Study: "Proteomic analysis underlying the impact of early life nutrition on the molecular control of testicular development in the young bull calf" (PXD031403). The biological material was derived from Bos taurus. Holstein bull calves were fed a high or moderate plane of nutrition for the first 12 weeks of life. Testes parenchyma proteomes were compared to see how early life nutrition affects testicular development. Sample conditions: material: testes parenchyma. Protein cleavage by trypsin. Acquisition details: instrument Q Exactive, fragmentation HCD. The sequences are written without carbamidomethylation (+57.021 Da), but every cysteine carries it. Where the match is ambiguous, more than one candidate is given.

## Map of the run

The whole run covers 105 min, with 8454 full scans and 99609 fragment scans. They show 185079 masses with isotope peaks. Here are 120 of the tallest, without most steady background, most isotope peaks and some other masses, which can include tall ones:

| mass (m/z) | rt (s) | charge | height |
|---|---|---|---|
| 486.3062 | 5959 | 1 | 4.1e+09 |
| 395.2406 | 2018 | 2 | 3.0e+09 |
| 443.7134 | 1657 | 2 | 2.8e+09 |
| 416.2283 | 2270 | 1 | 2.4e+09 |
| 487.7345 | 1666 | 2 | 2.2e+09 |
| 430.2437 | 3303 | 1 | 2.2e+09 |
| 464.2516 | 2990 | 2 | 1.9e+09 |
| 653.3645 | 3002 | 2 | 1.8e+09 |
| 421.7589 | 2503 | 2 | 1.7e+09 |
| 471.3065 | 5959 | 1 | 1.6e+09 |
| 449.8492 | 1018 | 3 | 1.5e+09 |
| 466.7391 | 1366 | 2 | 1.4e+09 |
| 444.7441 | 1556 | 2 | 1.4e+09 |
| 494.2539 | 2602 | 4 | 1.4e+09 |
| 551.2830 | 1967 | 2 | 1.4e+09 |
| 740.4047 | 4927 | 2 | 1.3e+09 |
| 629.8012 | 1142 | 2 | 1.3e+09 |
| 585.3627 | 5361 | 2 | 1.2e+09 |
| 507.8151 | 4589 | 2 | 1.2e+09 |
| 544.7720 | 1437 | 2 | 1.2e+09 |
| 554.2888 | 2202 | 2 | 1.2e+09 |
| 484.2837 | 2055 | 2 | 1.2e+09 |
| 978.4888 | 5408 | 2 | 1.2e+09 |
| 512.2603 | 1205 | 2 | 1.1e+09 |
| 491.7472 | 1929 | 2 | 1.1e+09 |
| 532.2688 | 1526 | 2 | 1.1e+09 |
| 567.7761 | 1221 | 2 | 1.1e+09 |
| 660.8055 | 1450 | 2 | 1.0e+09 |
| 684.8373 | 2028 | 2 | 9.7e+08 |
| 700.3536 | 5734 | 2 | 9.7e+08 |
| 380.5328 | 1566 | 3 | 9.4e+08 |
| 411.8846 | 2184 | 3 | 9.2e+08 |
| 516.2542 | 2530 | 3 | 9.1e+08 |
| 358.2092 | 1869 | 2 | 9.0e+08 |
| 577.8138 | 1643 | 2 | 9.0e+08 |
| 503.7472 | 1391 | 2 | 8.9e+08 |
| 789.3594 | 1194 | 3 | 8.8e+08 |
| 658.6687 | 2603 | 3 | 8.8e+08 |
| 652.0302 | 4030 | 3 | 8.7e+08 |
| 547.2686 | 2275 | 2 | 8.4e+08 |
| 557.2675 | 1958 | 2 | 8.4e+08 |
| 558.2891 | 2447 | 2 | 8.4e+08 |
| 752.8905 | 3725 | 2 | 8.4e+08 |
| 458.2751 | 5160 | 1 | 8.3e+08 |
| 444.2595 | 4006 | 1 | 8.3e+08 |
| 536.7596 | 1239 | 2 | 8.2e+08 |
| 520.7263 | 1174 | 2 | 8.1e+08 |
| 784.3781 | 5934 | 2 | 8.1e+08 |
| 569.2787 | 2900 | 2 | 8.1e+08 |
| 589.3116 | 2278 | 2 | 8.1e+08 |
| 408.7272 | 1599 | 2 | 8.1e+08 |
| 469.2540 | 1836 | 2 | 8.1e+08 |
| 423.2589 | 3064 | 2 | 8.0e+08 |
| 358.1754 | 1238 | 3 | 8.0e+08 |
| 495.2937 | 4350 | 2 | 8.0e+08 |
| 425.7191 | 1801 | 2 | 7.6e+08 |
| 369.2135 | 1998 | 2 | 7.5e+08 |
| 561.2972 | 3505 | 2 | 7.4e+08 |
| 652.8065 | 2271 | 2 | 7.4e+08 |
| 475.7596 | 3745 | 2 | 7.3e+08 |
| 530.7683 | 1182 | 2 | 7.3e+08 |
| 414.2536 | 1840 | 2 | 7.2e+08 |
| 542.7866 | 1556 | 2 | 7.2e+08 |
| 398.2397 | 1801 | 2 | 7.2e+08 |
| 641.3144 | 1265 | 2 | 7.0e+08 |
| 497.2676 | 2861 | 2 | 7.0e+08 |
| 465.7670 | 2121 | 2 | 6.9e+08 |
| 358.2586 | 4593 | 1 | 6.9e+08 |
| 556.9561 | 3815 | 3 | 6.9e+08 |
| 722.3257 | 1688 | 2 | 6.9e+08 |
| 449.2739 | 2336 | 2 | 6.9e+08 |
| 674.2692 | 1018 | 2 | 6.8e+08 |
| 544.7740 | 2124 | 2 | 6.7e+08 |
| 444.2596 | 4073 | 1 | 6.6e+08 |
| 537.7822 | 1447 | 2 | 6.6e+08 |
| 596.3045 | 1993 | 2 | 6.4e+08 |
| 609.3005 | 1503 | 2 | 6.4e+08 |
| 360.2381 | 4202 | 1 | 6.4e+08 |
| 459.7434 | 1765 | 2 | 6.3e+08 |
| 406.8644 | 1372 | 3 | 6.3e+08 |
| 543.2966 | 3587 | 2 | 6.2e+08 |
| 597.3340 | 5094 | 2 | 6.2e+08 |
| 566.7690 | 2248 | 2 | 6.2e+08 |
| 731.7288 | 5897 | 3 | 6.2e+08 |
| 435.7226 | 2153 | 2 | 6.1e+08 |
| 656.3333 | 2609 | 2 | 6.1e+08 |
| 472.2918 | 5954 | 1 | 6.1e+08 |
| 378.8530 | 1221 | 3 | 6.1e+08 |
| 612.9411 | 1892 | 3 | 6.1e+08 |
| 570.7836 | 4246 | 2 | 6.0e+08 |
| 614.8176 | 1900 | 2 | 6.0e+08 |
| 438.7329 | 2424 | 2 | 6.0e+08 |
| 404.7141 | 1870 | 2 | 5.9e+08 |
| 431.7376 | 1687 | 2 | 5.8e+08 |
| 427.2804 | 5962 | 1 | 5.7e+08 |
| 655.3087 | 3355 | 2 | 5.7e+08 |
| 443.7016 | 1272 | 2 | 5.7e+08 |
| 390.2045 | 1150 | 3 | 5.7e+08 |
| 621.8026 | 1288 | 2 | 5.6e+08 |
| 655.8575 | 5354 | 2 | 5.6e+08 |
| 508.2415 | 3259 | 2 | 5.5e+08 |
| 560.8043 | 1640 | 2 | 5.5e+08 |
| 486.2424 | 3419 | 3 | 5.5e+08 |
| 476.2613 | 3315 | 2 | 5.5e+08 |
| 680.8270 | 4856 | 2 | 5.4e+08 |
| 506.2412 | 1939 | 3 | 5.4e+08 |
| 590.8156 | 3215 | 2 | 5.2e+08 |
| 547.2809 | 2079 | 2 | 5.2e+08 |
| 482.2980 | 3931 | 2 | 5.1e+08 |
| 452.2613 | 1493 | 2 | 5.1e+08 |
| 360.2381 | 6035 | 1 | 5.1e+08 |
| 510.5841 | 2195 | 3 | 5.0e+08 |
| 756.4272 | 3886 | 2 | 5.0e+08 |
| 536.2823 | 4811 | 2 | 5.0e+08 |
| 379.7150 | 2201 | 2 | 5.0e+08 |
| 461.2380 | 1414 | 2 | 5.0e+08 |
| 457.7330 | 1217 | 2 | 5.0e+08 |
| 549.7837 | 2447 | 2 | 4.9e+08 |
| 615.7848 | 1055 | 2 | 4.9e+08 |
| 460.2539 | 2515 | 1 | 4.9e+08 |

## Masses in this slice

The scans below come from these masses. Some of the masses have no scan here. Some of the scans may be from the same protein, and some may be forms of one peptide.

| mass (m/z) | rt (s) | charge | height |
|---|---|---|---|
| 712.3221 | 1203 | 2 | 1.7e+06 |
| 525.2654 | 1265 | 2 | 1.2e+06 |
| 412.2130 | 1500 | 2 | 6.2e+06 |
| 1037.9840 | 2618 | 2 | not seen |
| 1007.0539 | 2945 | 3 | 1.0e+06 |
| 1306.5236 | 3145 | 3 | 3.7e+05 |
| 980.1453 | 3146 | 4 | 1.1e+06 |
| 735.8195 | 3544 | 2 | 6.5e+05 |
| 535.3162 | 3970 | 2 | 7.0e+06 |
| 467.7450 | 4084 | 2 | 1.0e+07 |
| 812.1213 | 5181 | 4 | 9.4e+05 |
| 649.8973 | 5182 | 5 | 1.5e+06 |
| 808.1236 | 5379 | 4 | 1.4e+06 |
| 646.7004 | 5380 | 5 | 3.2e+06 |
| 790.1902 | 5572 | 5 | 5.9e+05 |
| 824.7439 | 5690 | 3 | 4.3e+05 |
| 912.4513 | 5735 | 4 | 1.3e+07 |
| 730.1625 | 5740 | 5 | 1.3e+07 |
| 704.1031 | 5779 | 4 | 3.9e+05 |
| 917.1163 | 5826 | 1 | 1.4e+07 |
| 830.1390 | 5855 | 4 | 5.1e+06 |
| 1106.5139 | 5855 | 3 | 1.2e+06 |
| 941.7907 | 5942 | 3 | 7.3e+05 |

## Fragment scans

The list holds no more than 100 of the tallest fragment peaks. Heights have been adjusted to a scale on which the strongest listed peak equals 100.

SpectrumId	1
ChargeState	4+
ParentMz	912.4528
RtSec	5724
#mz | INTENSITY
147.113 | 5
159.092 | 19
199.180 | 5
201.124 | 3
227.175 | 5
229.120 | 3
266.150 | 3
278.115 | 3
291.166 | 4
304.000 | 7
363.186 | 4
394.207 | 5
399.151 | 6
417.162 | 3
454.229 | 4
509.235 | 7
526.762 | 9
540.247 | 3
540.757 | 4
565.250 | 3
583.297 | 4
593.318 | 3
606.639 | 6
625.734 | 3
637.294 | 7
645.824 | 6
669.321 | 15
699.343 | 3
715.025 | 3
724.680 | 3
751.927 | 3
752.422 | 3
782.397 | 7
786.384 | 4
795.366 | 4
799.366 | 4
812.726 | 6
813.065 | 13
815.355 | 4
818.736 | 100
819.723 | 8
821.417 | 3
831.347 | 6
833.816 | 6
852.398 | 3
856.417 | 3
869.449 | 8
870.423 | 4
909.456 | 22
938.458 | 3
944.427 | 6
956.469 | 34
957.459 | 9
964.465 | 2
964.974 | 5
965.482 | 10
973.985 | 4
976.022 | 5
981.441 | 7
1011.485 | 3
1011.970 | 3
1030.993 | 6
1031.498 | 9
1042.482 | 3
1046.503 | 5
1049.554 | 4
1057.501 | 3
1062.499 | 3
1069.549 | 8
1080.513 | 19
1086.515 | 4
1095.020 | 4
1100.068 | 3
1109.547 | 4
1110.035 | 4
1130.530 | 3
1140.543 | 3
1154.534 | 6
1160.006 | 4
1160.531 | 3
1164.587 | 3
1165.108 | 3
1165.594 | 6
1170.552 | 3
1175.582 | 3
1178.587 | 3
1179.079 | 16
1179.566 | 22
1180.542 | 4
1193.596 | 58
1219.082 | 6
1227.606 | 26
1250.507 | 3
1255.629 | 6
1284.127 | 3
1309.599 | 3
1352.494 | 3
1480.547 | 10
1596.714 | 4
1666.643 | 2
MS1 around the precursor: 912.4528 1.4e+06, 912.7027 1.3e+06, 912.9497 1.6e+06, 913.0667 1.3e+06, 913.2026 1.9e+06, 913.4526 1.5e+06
Fragment assignments:
147.113: y_1
363.186: y_3
565.250: y_5
831.347: y_7
944.427: y_8
1057.501: y_9
909.456: y_16 2+
606.639: y_16 3+
1030.993: y_18 2+
1095.020: y_19 2+
1130.530: y_20 2+
1179.079: y_21 2+
786.384: y_21 3+
1227.606: y_22 2+
818.736: y_22 3+
1284.127: y_23 2+
856.417: y_23 3+
1178.587: y_32 3+
229.120: b_2
795.366: b_8
981.441: b_9
1080.513: b_10
540.757: b_10 2+
1193.596: b_11
645.824: b_12 2+
964.465: y_17-H2O 2+
964.974: y_17-NH3 2+
1086.515: y_19-NH3 2+
1170.552: y_21-NH3 2+
1219.082: y_22-NH3 2+
1062.499: b_10-H2O
1175.582: b_11-H2O
201.124: a_2
1165.594: a_11
199.180: internal-LL-CO
227.175: internal-LL
266.150: internal-PPA
394.207: internal-PPAQ
454.229: internal-DQPL
509.235: internal-PPAQD
637.294: internal-PPAQDQ
159.092: W immonium
965.482: y_17-NH3 2+ iso1
1031.498: y_18 2+ iso1
Sequences that fit: {"LN[Deamidated]GSEVGHWVLPPAQDQPLVEANHLLHESDTDK": 0.95}
From: Reticulocalbin-3 (RCN3, Q2KJ39)

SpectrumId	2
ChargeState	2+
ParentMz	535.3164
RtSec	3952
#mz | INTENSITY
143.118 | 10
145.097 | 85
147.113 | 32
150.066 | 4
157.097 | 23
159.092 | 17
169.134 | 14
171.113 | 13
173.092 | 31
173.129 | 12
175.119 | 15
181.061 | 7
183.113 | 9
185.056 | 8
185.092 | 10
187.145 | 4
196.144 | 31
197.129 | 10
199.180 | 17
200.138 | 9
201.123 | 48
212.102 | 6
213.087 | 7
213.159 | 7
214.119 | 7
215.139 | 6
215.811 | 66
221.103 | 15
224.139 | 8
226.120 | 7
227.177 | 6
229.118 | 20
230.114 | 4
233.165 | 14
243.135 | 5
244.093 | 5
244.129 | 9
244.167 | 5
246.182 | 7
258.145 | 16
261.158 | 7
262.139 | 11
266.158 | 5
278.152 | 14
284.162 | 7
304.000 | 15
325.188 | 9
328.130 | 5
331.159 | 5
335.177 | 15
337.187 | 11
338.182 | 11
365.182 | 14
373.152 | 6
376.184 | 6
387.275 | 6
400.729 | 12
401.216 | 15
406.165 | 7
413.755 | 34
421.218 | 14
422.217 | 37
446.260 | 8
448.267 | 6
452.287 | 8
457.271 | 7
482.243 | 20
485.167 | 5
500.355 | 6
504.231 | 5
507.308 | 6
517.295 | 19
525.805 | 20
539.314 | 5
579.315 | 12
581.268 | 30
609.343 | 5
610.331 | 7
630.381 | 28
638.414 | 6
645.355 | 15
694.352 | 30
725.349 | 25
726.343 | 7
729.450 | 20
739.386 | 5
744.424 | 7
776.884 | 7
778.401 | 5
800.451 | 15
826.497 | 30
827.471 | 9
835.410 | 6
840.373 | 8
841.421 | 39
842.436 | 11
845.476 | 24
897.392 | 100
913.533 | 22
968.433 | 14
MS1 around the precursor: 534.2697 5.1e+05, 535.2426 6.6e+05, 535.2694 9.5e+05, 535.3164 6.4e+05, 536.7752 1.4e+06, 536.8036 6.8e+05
Fragment assignments:
147.113: y_1
262.139: y_2
446.260: y_4
517.295: y_5
630.381: y_6
729.450: y_7
826.497: y_8
413.755: y_8 2+
913.533: y_9
457.271: y_9 2+
157.097: b_2
244.129: b_3
448.267: y_9-H2O 2+
226.120: b_3-H2O
Sequences that fit: {"GVSPVLAAIDK": 0.99}
From: Zinc finger protein 414 (ZNF414, Q32KV8)
Probable co-eluting peptide: TAGDGWFGMK [z=2] - b_2 173.092, b_3 230.114, y_2 278.152, y_3 335.177, y_4 482.243, y_7 840.373, y_8 897.392, y_9 968.433

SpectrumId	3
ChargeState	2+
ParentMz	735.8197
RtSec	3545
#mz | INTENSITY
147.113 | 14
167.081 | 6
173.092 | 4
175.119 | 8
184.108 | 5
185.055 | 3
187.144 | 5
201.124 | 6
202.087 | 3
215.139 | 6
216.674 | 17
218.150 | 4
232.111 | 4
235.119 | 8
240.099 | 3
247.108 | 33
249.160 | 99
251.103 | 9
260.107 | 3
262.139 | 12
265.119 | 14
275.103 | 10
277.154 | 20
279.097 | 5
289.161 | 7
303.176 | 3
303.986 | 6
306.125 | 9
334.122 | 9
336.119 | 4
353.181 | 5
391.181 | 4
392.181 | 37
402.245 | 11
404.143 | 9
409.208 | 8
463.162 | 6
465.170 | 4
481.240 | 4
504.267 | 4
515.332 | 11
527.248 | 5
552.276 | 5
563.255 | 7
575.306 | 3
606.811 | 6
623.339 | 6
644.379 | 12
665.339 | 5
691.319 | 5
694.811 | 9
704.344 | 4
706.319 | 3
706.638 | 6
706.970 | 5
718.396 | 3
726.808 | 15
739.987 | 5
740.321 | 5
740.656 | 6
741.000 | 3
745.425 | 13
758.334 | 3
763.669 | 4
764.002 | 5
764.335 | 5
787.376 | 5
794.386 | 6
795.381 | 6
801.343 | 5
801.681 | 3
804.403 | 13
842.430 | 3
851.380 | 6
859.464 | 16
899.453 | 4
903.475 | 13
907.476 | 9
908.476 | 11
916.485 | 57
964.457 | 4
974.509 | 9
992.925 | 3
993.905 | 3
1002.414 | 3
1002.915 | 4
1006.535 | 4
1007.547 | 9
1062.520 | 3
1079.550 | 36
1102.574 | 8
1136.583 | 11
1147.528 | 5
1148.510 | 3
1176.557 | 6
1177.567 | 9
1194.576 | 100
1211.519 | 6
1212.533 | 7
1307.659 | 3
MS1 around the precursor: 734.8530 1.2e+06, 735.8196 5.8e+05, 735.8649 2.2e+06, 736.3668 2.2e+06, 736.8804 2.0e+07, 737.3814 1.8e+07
Fragment assignments:
147.113: y_1
262.139: y_2
391.181: y_3
504.267: y_4
575.306: y_5
704.344: y_6
851.380: y_7
964.457: y_8
1211.519: y_10
260.107: b_2
1147.528: y_10-CH4SO
232.111: a_2
726.808: precursor-H2O 2+
1212.533: y_10 iso1
Sequences that fit: {"QMSCLM[Oxidation]EALEDK": 0.90}
From: Golgi apparatus protein 1 (GLG1, A0AAA9SE43)
Probable co-eluting peptide: M[Oxidation]WEVLESTTQTK [z=2] - b_2 334.122, b_3 463.162, y_7 794.386, y_8 907.476, y_9 1006.535

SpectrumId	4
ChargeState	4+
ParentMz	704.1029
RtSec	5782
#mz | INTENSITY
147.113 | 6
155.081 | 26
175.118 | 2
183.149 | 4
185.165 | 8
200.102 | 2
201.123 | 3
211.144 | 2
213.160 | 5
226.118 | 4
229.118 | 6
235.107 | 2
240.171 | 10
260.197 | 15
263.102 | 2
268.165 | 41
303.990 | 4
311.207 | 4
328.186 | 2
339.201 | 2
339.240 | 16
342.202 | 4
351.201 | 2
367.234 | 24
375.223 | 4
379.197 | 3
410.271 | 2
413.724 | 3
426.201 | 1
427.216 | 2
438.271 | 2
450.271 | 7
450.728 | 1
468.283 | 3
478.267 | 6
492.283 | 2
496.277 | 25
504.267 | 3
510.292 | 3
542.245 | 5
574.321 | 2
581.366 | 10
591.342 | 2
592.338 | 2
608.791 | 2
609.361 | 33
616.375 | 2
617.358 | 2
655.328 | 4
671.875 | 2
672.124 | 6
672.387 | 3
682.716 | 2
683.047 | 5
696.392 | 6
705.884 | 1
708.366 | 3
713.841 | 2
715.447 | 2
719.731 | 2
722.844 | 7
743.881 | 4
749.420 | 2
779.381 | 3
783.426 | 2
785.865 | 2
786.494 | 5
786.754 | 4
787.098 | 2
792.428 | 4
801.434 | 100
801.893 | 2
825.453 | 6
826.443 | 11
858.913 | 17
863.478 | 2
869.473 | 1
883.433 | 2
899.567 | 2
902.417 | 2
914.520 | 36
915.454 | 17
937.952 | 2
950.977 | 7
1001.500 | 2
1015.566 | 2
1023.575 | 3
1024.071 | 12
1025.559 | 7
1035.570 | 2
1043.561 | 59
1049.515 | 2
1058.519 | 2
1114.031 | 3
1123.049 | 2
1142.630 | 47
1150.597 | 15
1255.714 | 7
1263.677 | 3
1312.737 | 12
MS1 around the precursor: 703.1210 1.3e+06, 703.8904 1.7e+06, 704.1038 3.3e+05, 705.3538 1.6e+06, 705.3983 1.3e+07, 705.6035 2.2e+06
Fragment assignments:
147.113: y_1
826.443: y_9
413.724: y_9 2+
608.791: b_11 2+
722.844: b_13 2+
779.381: b_14 2+
902.417: b_16 2+
713.841: b_13-H2O 2+
Sequences that fit: {"EHGSHPQQTTLLDLMDALPSAGPAAQK": 0.90}
From: Epsin 2 (EPN2, A0A3Q1MSK9)

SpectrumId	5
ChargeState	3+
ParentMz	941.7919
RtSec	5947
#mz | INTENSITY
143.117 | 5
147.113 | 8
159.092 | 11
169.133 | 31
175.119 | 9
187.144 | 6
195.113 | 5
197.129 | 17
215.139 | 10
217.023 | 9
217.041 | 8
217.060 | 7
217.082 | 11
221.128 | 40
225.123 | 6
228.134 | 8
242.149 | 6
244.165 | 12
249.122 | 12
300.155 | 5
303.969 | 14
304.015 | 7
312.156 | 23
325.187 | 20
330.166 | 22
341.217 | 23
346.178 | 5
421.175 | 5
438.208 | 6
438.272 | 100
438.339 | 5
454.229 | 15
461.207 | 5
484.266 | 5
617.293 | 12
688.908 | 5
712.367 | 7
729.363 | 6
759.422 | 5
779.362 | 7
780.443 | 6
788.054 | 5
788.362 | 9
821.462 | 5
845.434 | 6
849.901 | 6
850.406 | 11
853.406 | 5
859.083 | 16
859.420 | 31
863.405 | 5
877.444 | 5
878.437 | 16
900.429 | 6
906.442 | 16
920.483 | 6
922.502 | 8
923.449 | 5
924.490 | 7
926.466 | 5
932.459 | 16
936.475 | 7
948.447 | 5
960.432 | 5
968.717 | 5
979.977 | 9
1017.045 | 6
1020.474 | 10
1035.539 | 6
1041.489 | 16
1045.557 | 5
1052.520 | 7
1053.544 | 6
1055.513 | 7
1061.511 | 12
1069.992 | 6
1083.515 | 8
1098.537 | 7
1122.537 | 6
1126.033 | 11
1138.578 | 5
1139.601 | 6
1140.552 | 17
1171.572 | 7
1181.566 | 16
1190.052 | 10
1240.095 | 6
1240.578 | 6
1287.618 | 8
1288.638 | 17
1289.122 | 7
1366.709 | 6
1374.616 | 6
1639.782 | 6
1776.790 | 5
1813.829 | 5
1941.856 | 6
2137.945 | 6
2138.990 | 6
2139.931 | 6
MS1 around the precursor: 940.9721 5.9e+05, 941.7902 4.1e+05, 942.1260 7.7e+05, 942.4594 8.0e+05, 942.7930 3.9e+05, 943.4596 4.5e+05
Fragment assignments:
147.113: y_1
244.165: y_2
341.217: y_3
438.272: y_4
821.462: y_7
922.502: y_8
1053.544: y_9
849.901: y_14 2+
906.442: y_15 2+
979.977: y_16 2+
1061.511: y_17 2+
1126.033: y_18 2+
1190.052: y_19 2+
859.083: y_21 3+
249.122: b_2
346.178: b_3
2139.931: b_17
1035.539: y_9-H2O
1052.520: y_17-H2O 2+
1181.566: y_19-NH3 2+
221.128: a_2
325.187: internal-PVQ
454.229: internal-PVQE
617.293: internal-PVQEY
850.406: y_14 2+ iso1
859.420: y_21 3+ iso1
Sequences that fit: {"TFPVQEYFLEDCIQMTHFVPPPK": 0.99}
From: ATP-dependent RNA helicase A (DHX9, Q28141)

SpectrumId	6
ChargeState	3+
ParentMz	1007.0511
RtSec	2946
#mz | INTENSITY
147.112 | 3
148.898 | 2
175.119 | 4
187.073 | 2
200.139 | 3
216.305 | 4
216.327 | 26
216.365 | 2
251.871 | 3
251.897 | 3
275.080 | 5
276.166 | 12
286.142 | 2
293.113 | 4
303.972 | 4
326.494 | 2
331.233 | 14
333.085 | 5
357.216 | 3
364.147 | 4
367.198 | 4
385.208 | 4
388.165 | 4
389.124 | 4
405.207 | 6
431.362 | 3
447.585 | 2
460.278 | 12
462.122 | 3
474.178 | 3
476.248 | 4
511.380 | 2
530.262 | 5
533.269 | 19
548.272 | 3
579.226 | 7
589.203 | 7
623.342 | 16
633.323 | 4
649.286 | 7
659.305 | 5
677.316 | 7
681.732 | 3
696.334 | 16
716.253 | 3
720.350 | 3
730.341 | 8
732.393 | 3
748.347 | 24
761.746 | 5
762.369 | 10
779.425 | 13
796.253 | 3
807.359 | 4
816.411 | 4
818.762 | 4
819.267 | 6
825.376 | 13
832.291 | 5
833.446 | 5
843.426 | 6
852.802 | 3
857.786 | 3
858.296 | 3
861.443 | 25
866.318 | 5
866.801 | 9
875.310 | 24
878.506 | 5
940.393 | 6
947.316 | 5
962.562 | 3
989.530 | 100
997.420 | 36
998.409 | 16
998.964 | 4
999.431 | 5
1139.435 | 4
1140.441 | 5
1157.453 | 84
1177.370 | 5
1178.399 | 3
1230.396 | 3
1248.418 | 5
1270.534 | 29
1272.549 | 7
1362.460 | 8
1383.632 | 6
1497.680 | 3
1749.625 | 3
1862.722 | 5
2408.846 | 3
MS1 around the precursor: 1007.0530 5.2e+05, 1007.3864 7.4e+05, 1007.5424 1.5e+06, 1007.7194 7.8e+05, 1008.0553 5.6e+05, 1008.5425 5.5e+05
Fragment assignments:
175.119: y_1
276.166: y_2
405.207: y_3
476.248: y_4
533.269: y_5
696.334: y_6
825.376: y_7
940.393: y_8
997.420: y_9
1157.453: y_10
579.226: y_10 2+
1270.534: y_11
1383.632: y_12
1497.680: y_13
474.178: b_4
589.203: b_5
832.291: b_8
947.316: b_9
1177.370: b_11
1248.418: b_12
1362.460: b_13
681.732: b_13 2+
761.746: b_14 2+
818.762: b_15 2+
1749.625: b_16
875.310: b_16 2+
1862.722: b_17
807.359: y_7-H2O
1139.435: y_10-H2O
1140.441: y_10-NH3
1230.396: b_12-H2O
866.318: b_16-H2O 2+
866.801: b_16-NH3 2+
187.073: internal-GE
275.080: internal-NC
293.113: internal-EY
333.085: internal-CGD
388.165: internal-CNL
389.124: internal-NCN
819.267: b_15 2+ iso1
Sequences that fit: {"DKDDDGGEDDDANCNLICGDEYGAETR": 0.99}
From: ATP-dependent RNA helicase A (DHX9, Q28141)

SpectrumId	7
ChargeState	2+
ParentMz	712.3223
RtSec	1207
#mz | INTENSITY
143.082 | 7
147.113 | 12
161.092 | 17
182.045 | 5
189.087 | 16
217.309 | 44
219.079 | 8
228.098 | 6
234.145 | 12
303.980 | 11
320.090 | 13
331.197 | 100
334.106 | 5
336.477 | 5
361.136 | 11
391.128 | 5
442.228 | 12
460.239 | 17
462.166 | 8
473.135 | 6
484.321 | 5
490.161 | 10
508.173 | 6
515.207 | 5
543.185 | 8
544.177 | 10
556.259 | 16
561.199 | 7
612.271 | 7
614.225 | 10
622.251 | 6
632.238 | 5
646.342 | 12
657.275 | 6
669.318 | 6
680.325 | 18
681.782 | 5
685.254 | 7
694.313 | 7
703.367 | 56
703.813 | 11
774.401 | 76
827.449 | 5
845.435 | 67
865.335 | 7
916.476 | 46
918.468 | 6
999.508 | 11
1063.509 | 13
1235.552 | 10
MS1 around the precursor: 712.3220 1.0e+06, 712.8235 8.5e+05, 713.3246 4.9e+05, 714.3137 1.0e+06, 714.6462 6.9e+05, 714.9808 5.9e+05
Fragment assignments:
147.113: y_1
234.145: y_2
331.197: y_3
460.239: y_4
646.342: y_6
703.367: y_7
774.401: y_8
845.435: y_9
916.476: y_10
1063.509: y_11
1235.552: y_13
189.087: b_2
361.136: b_4
508.173: b_5
865.335: b_10
442.228: y_4-H2O
999.508: y_11-CH4SO
228.098: b_3-H2O
490.161: b_5-H2O
515.207: b_6-CH4SO
561.199: b_6-H2O
632.238: b_7-H2O
161.092: a_2
680.325: precursor-CH4SO 2+
703.813: precursor-NH3 2+
143.082: internal-AA
219.079: internal-M[Oxidation]A
320.090: internal-GDM[Oxidation]
334.106: internal-DM[Oxidation]A
391.128: internal-GDM[Oxidation]A
Sequences that fit: {"STGDM[Oxidation]AAAGSVEPSK": 0.99}
From: Tight junction protein 2 (TJP2, A0A3Q1NJS7)

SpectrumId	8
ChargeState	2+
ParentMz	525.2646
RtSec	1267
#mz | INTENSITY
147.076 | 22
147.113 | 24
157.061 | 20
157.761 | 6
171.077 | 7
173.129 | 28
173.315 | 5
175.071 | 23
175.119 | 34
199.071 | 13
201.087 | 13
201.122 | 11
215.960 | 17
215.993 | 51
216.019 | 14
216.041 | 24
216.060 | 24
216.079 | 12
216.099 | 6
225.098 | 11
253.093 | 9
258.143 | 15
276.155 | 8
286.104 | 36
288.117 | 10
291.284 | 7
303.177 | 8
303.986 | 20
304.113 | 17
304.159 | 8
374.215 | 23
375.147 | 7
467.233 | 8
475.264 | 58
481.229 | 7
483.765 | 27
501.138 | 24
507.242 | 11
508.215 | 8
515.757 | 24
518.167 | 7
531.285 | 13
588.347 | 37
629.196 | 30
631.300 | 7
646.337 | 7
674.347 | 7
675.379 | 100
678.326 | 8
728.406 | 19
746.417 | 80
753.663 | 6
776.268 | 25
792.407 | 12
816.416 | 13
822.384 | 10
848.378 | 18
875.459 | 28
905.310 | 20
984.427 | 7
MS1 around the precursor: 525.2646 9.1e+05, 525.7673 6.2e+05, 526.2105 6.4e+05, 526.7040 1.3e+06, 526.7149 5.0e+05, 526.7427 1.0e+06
Fragment assignments:
175.119: y_1
303.177: y_2
374.215: y_3
475.264: y_4
588.347: y_5
675.379: y_6
746.417: y_7
875.459: y_8
175.071: b_2
304.113: b_3
375.147: b_4
728.406: y_7-H2O
157.061: b_2-H2O
286.104: b_3-H2O
147.076: a_2
173.129: internal-SL-CO
201.087: internal-EA
201.122: internal-SL
288.117: internal-SEA
Sequences that fit: {"SSEASLTAQR": 0.99}
From: BRCA1-associated protein (BRAP, A0AAA9RVS2)

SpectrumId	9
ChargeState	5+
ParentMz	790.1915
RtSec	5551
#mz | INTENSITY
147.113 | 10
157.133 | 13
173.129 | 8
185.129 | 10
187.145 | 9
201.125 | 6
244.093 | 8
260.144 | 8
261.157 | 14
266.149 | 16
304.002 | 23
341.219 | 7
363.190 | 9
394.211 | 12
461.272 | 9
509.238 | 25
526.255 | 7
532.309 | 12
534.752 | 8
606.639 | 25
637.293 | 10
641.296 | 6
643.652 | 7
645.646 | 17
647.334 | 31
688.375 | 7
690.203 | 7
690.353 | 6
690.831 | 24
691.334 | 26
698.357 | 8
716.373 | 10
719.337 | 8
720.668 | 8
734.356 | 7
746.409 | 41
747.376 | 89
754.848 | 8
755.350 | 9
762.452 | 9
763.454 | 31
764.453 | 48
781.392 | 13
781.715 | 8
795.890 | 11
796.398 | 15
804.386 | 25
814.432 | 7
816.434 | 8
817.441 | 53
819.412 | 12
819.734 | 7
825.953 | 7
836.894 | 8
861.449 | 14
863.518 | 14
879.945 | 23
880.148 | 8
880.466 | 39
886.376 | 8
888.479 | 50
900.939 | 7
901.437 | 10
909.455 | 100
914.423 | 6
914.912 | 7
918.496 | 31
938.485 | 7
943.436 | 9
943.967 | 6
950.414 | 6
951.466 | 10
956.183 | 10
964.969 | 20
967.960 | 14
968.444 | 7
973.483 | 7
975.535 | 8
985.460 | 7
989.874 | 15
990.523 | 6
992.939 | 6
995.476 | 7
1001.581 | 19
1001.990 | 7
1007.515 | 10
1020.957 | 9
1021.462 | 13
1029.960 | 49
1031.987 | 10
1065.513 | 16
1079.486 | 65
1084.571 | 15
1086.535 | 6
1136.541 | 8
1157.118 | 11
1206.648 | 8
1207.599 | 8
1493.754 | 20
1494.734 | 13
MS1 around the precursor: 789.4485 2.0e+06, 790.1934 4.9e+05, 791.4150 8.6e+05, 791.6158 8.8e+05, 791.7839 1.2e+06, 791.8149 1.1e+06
Against scan 1, this peptide measures about 300.14 Da heavier. Shared peaks include that scan's y_1, y_3, y_16 2+ and y_16 3+. Shifted by that mass, divided by the ion's charge: that scan's b_10 2+ to 690.831 (b_13 2+ here), b_11 to 1493.754 (b_14 here), b_12 2+ to 795.890 (b_15 2+ here).
Fragment assignments:
147.113: y_1
363.190: y_3
754.848: y_13 2+
804.386: y_14 2+
909.455: y_16 2+
606.639: y_16 3+
973.483: y_17 2+
951.466: y_25 3+
901.437: b_9
641.296: b_12 2+
690.831: b_13 2+
1493.754: b_14
747.376: b_14 2+
795.890: b_15 2+
879.945: b_17 2+
943.967: b_18 2+
1065.513: b_20 2+
900.939: y_16-NH3 2+
964.969: y_17-NH3 2+
1086.535: y_19-NH3 2+
266.149: internal-PPA
394.211: internal-PPAQ
509.238: internal-PPAQD
637.293: internal-PPAQDQ
691.334: b_13 2+ iso1
755.350: y_13 2+ iso1
796.398: b_15 2+ iso1
Sequences that fit: {"DGKLN[Deamidated]GSEVGHWVLPPAQDQPLVEANHLLHESDTDK": 0.80}
From: Reticulocalbin-3 (RCN3, Q2KJ39), if the peptide is right

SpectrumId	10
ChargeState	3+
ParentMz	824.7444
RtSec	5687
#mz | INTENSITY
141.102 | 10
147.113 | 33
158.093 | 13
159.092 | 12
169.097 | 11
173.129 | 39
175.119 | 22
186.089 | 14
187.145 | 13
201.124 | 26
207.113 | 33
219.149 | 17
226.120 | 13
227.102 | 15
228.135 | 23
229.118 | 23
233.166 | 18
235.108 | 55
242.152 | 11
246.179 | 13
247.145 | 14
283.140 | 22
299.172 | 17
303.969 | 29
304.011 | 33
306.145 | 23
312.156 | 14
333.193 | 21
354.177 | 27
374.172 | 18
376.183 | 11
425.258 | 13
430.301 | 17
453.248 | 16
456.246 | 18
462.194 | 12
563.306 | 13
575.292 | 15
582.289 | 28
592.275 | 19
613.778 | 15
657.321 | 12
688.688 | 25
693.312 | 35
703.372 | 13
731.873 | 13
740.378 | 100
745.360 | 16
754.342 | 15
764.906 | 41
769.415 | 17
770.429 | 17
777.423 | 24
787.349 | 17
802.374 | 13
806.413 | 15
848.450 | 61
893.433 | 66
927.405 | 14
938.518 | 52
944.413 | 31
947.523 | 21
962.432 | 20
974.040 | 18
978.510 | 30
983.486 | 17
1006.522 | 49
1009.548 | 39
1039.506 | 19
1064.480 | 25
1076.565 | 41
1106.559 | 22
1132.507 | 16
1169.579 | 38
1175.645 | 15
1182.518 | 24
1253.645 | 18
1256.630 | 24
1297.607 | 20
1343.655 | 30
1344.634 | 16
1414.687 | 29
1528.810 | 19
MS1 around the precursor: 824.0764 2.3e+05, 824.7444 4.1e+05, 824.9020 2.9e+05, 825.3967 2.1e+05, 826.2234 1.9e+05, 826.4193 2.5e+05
Fragment assignments:
147.113: y_1
246.179: y_2
430.301: y_4
777.423: y_7
848.450: y_8
947.523: y_9
1076.565: y_10
1175.645: y_11
1528.810: y_16
764.906: y_16 2+
186.089: b_2
299.172: b_3
944.413: b_9
1297.607: b_14
927.405: b_9-NH3
158.093: a_2
226.120: internal-PGA
228.135: internal-GAV
283.140: internal-PGAG
354.177: internal-PGAGA
453.248: internal-PGAGAV
Sequences that fit: {"NAIDDGCVVPGAGAVEVAM[Oxidation]AEALVK": 0.90}
From: T-complex protein 1 subunit zeta (CCT6A, Q3MHL7)

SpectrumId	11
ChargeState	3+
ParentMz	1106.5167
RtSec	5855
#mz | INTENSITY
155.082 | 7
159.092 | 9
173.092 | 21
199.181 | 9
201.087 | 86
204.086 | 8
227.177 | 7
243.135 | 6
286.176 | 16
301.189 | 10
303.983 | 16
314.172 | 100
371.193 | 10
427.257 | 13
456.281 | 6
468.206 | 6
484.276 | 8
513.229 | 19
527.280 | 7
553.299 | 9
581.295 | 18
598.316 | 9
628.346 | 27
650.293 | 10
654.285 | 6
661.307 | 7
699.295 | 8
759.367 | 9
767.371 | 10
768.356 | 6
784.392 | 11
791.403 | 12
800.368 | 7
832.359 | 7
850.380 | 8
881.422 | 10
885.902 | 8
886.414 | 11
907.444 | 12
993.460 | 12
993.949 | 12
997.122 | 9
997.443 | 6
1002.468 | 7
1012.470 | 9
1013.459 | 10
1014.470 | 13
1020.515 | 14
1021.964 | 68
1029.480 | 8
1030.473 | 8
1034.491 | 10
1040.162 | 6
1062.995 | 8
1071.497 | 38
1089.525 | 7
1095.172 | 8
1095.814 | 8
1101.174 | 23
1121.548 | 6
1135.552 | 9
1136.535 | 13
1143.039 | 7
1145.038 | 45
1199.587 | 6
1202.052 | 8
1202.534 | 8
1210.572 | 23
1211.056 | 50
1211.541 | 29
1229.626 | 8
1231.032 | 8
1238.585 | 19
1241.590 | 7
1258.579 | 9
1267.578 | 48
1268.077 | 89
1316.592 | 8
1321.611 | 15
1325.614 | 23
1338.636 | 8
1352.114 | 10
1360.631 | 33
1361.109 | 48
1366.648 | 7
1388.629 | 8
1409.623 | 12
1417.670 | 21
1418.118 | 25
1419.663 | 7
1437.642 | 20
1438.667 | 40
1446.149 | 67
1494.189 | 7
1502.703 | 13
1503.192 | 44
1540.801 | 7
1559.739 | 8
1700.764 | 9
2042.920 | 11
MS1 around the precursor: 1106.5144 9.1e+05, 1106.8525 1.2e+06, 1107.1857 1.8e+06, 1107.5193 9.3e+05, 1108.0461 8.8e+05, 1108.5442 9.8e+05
Fragment assignments:
513.229: y_4
650.293: y_5
907.444: y_7
1020.515: y_8
1135.552: y_9
1321.611: y_11
661.307: y_11 2+
850.380: y_14 2+
885.902: y_15 2+
993.460: y_17 2+
2042.920: y_18
1021.964: y_18 2+
1071.497: y_19 2+
1145.038: y_20 2+
1210.572: y_21 2+
1267.578: y_22 2+
1360.631: y_23 2+
1446.149: y_25 2+
1502.703: y_26 2+
201.087: b_2
314.172: b_3
427.257: b_4
484.276: b_5
598.316: b_6
784.392: b_7
1029.480: b_9
1419.663: b_13
243.135: y_2-H2O
1013.459: y_18-NH3 2+
1062.995: y_19-NH3 2+
1136.535: y_20-NH3 2+
1202.052: y_21-NH3 2+
1352.114: y_23-NH3 2+
1437.642: y_25-NH3 2+
1494.189: y_26-NH3 2+
581.295: b_6-NH3
767.371: b_7-NH3
881.422: b_8-NH3
1012.470: b_9-NH3
1258.579: b_11-NH3
1325.614: b_24-H2O 2+
173.092: a_2
286.176: a_3
456.281: a_5
199.181: internal-IL-CO
227.177: internal-IL
159.092: W immonium
1268.077: y_22 2+ iso1
1503.192: y_26 2+ iso1
Sequences that fit: {"AEILGNWNMFVGSQATNYGEDLTRHHDEL": 0.99}
From: Reticulocalbin-3 (RCN3, Q2KJ39)

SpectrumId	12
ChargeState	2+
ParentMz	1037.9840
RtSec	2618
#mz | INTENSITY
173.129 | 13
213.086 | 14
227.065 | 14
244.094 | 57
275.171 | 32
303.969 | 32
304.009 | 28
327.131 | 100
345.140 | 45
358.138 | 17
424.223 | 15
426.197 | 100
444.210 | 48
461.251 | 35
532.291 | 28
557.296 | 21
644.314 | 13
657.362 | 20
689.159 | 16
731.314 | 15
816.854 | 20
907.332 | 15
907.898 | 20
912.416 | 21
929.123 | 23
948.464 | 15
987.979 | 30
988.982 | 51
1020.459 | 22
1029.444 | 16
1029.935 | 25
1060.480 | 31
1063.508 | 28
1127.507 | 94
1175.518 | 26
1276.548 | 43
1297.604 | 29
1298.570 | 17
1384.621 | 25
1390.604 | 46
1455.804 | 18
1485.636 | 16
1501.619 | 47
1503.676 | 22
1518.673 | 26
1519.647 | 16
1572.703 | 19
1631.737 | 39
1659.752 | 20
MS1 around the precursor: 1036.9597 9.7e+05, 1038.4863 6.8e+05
Fragment assignments:
424.223: y_3
1127.507: y_10
1297.604: y_12
1384.621: y_13
1572.703: y_15
1659.752: y_16
948.464: b_11
1063.508: y_10-CH4SO
907.898: y_18-NH3 2+
1390.604: b_15-H2O
Sequences that fit: {"GVSATSSTSGLPDM[Oxidation]TGSVYNK": 0.90}
From: Ubiquitin associated protein 2 (UBAP2, E1BA82)

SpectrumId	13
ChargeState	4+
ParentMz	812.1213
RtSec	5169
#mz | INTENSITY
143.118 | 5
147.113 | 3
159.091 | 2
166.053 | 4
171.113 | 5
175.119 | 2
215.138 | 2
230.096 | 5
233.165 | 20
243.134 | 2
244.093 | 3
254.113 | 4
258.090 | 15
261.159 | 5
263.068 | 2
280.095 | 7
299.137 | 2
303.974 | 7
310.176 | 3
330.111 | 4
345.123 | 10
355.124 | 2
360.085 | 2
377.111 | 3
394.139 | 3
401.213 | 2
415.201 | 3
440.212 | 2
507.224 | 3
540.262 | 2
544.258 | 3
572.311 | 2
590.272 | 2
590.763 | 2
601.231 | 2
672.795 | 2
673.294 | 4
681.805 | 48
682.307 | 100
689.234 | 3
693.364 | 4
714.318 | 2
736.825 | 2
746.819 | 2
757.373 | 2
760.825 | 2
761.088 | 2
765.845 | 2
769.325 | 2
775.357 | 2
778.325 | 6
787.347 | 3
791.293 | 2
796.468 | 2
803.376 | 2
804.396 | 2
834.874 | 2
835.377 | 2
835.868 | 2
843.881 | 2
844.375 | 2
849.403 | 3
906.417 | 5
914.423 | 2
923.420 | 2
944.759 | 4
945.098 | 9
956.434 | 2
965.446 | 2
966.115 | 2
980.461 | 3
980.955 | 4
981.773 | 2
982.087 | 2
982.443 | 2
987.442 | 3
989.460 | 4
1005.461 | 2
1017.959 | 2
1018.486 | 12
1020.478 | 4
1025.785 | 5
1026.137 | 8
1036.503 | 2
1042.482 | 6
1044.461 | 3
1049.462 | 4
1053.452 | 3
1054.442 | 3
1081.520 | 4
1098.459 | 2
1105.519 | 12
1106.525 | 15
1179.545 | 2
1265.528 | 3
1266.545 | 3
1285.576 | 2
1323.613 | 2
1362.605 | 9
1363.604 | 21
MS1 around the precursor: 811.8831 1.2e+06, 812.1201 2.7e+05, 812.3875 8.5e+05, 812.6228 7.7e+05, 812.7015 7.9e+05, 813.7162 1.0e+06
Fragment assignments:
175.119: y_1
540.262: y_4
1042.482: y_8
1179.545: y_9
590.272: y_9 2+
906.417: y_23 3+
944.759: y_24 3+
987.442: y_25 3+
1025.785: y_26 3+
1049.462: y_27 3+
787.347: y_27 4+
171.113: b_2
143.118: a_2
945.098: y_24 3+ iso1
Sequences that fit: {"VADQDGDSM[Oxidation]ATREELTAFLHPEEFPHMR": 0.90}
From: Reticulocalbin-3 (RCN3, Q2KJ39)

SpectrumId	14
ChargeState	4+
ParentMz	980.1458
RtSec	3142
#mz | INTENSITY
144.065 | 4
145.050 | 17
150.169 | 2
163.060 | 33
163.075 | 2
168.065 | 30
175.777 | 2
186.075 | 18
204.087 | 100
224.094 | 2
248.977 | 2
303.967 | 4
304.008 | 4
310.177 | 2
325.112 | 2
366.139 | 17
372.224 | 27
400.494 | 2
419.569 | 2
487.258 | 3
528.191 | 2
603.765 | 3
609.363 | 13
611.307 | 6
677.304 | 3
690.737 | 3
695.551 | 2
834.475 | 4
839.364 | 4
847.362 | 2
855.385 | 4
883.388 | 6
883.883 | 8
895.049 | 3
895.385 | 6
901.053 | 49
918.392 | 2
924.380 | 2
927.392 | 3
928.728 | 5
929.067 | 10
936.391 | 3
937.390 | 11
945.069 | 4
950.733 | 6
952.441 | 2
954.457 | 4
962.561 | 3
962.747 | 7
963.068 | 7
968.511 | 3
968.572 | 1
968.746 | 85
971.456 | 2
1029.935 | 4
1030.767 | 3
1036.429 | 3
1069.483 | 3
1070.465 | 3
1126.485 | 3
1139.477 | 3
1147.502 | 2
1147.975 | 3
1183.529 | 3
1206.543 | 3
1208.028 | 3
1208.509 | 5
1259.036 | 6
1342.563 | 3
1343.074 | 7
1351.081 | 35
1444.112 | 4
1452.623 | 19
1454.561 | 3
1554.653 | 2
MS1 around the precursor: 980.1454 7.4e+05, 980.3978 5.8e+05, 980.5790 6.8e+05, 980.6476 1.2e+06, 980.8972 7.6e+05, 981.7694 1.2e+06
Fragment assignments:
310.177: y_2
611.307: y_5
855.385: y_7
954.457: y_8
1069.483: y_9
1206.543: y_10
603.765: y_10 2+
677.304: y_11 2+
883.388: y_15 2+
1126.485: y_19 2+
1208.028: y_20 2+
839.364: y_21 3+
936.391: b_8
918.392: b_8-H2O
144.065: ox HexNAc fragment
168.065: ox HexNAc-2H2O
186.075: ox HexNAc-H2O
204.087: ox HexNAc
366.139: ox HexHexNAc
528.191: ox Hex2HexNAc
901.053: Y0 3+
968.746: Y1 3+
1036.429: Y2 3+
1351.081: Y0 2+
1452.623: Y1 2+
883.883: y_15 2+ iso1
Sequences that fit: {"N[Glycan:HexNAc2Hex5]ATYGHYEPGEEFHDVEDAETYK": 0.90}
From: Reticulocalbin-3 (RCN3, Q2KJ39)

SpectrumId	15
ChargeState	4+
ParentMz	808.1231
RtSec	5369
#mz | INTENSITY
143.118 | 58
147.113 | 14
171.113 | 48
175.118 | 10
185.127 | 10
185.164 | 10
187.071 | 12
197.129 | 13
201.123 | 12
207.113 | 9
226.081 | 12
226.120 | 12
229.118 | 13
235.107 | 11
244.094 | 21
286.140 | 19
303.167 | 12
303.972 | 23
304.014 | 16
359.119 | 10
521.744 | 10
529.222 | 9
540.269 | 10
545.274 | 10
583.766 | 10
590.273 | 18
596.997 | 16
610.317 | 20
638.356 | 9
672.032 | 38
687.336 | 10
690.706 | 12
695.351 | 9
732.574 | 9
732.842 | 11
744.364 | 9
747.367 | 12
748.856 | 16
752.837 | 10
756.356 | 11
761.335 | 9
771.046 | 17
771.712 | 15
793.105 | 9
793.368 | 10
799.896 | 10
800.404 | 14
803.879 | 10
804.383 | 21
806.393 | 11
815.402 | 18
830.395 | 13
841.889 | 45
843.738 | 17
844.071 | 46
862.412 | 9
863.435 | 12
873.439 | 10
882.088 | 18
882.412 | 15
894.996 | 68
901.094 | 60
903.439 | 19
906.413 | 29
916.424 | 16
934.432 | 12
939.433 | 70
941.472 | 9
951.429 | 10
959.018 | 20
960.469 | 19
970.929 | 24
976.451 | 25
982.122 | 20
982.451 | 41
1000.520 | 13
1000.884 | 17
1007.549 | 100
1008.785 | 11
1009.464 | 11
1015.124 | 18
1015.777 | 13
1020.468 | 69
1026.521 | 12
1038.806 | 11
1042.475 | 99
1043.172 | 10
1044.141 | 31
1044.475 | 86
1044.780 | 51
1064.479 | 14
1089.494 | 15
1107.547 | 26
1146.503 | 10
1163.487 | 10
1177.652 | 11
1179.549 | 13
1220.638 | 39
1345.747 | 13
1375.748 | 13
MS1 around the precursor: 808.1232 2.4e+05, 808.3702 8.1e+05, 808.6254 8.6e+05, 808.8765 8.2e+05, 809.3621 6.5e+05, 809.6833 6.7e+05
Compared with scan 13, this peptide measures about 15.99 Da lighter. Recurring here: that scan's b_2, y_1, y_4, y_8, y_9 and y_9 2+. Moved by the same mass, divided by the ion's charge: scan 13's y_23 3+ to 901.094, y_24 3+ to 939.433, y_25 3+ to 982.122, y_26 3+ to 1020.468, y_27 3+ to 1044.141.
Fragment assignments:
175.118: y_1
540.269: y_4
687.336: y_5
1042.475: y_8
521.744: y_8 2+
1179.549: y_9
590.273: y_9 2+
806.393: y_13 2+
747.367: y_18 3+
771.046: y_19 3+
843.738: y_21 3+
882.088: y_22 3+
901.094: y_23 3+
939.433: y_24 3+
982.122: y_25 3+
1020.468: y_26 3+
1044.141: y_27 3+
171.113: b_2
286.140: b_3
529.222: b_5
143.118: a_2
803.879: precursor-NH3 4+
359.119: internal-DQD
844.071: y_21 3+ iso1
982.451: y_25 3+ iso1
1044.475: y_27 3+ iso1
Sequences that fit: {"VADQDGDSMATREELTAFLHPEEFPHMR": 0.99}
From: Reticulocalbin-3 (RCN3, Q2KJ39)

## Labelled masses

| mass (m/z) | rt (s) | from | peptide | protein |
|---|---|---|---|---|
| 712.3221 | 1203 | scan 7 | STGDM[Oxidation]AAAGSVEPSK | TJP2 |
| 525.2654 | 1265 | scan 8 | SSEASLTAQR | BRAP |
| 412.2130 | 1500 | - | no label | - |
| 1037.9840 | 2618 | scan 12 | GVSATSSTSGLPDM[Oxidation]TGSVYNK | UBAP2 |
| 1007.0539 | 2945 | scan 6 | DKDDDGGEDDDANCNLICGDEYGAETR | DHX9 |
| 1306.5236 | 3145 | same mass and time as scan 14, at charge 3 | N[Glycan:HexNAc2Hex5]ATYGHYEPGEEFHDVEDAETYK | RCN3 |
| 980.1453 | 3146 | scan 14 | N[Glycan:HexNAc2Hex5]ATYGHYEPGEEFHDVEDAETYK | RCN3 |
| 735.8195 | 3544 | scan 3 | QMSCLM[Oxidation]EALEDK | GLG1 |
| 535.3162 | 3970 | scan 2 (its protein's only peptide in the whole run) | GVSPVLAAIDK | ZNF414 (rests on one peptide) |
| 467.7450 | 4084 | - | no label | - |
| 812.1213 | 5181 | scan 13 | VADQDGDSM[Oxidation]ATREELTAFLHPEEFPHMR | RCN3 |
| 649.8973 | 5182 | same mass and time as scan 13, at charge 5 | VADQDGDSM[Oxidation]ATREELTAFLHPEEFPHMR | RCN3 |
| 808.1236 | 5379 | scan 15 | VADQDGDSMATREELTAFLHPEEFPHMR | RCN3 |
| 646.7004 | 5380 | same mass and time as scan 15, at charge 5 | VADQDGDSMATREELTAFLHPEEFPHMR | RCN3 |
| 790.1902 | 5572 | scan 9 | DGKLN[Deamidated]GSEVGHWVLPPAQDQPLVEANHLLHESDTDK (uncertain) | RCN3, if the peptide is right |
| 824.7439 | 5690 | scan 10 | NAIDDGCVVPGAGAVEVAM[Oxidation]AEALVK | CCT6A |
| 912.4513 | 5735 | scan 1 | LN[Deamidated]GSEVGHWVLPPAQDQPLVEANHLLHESDTDK | RCN3 |
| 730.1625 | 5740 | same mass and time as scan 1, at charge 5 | LN[Deamidated]GSEVGHWVLPPAQDQPLVEANHLLHESDTDK | RCN3 |
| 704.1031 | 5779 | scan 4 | EHGSHPQQTTLLDLMDALPSAGPAAQK | EPN2 |
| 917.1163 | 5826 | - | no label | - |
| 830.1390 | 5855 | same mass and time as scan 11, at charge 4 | AEILGNWNMFVGSQATNYGEDLTRHHDEL | RCN3 |
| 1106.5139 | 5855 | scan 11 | AEILGNWNMFVGSQATNYGEDLTRHHDEL | RCN3 |
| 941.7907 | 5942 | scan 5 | TFPVQEYFLEDCIQMTHFVPPPK | DHX9 |

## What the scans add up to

- Scans 1, 11, 13, 14 and 15: 4 peptides of Reticulocalbin-3 (RCN3, Q2KJ39). These scans cover residues 140-162, 174-201, 261-293 and 300-328 of its 328 residues. Scan 9 may belong here too.
- Scans 5 and 6: 2 peptides of ATP-dependent RNA helicase A (DHX9, Q28141). These scans cover residues 564-586 and 592-618 of its 1287 residues.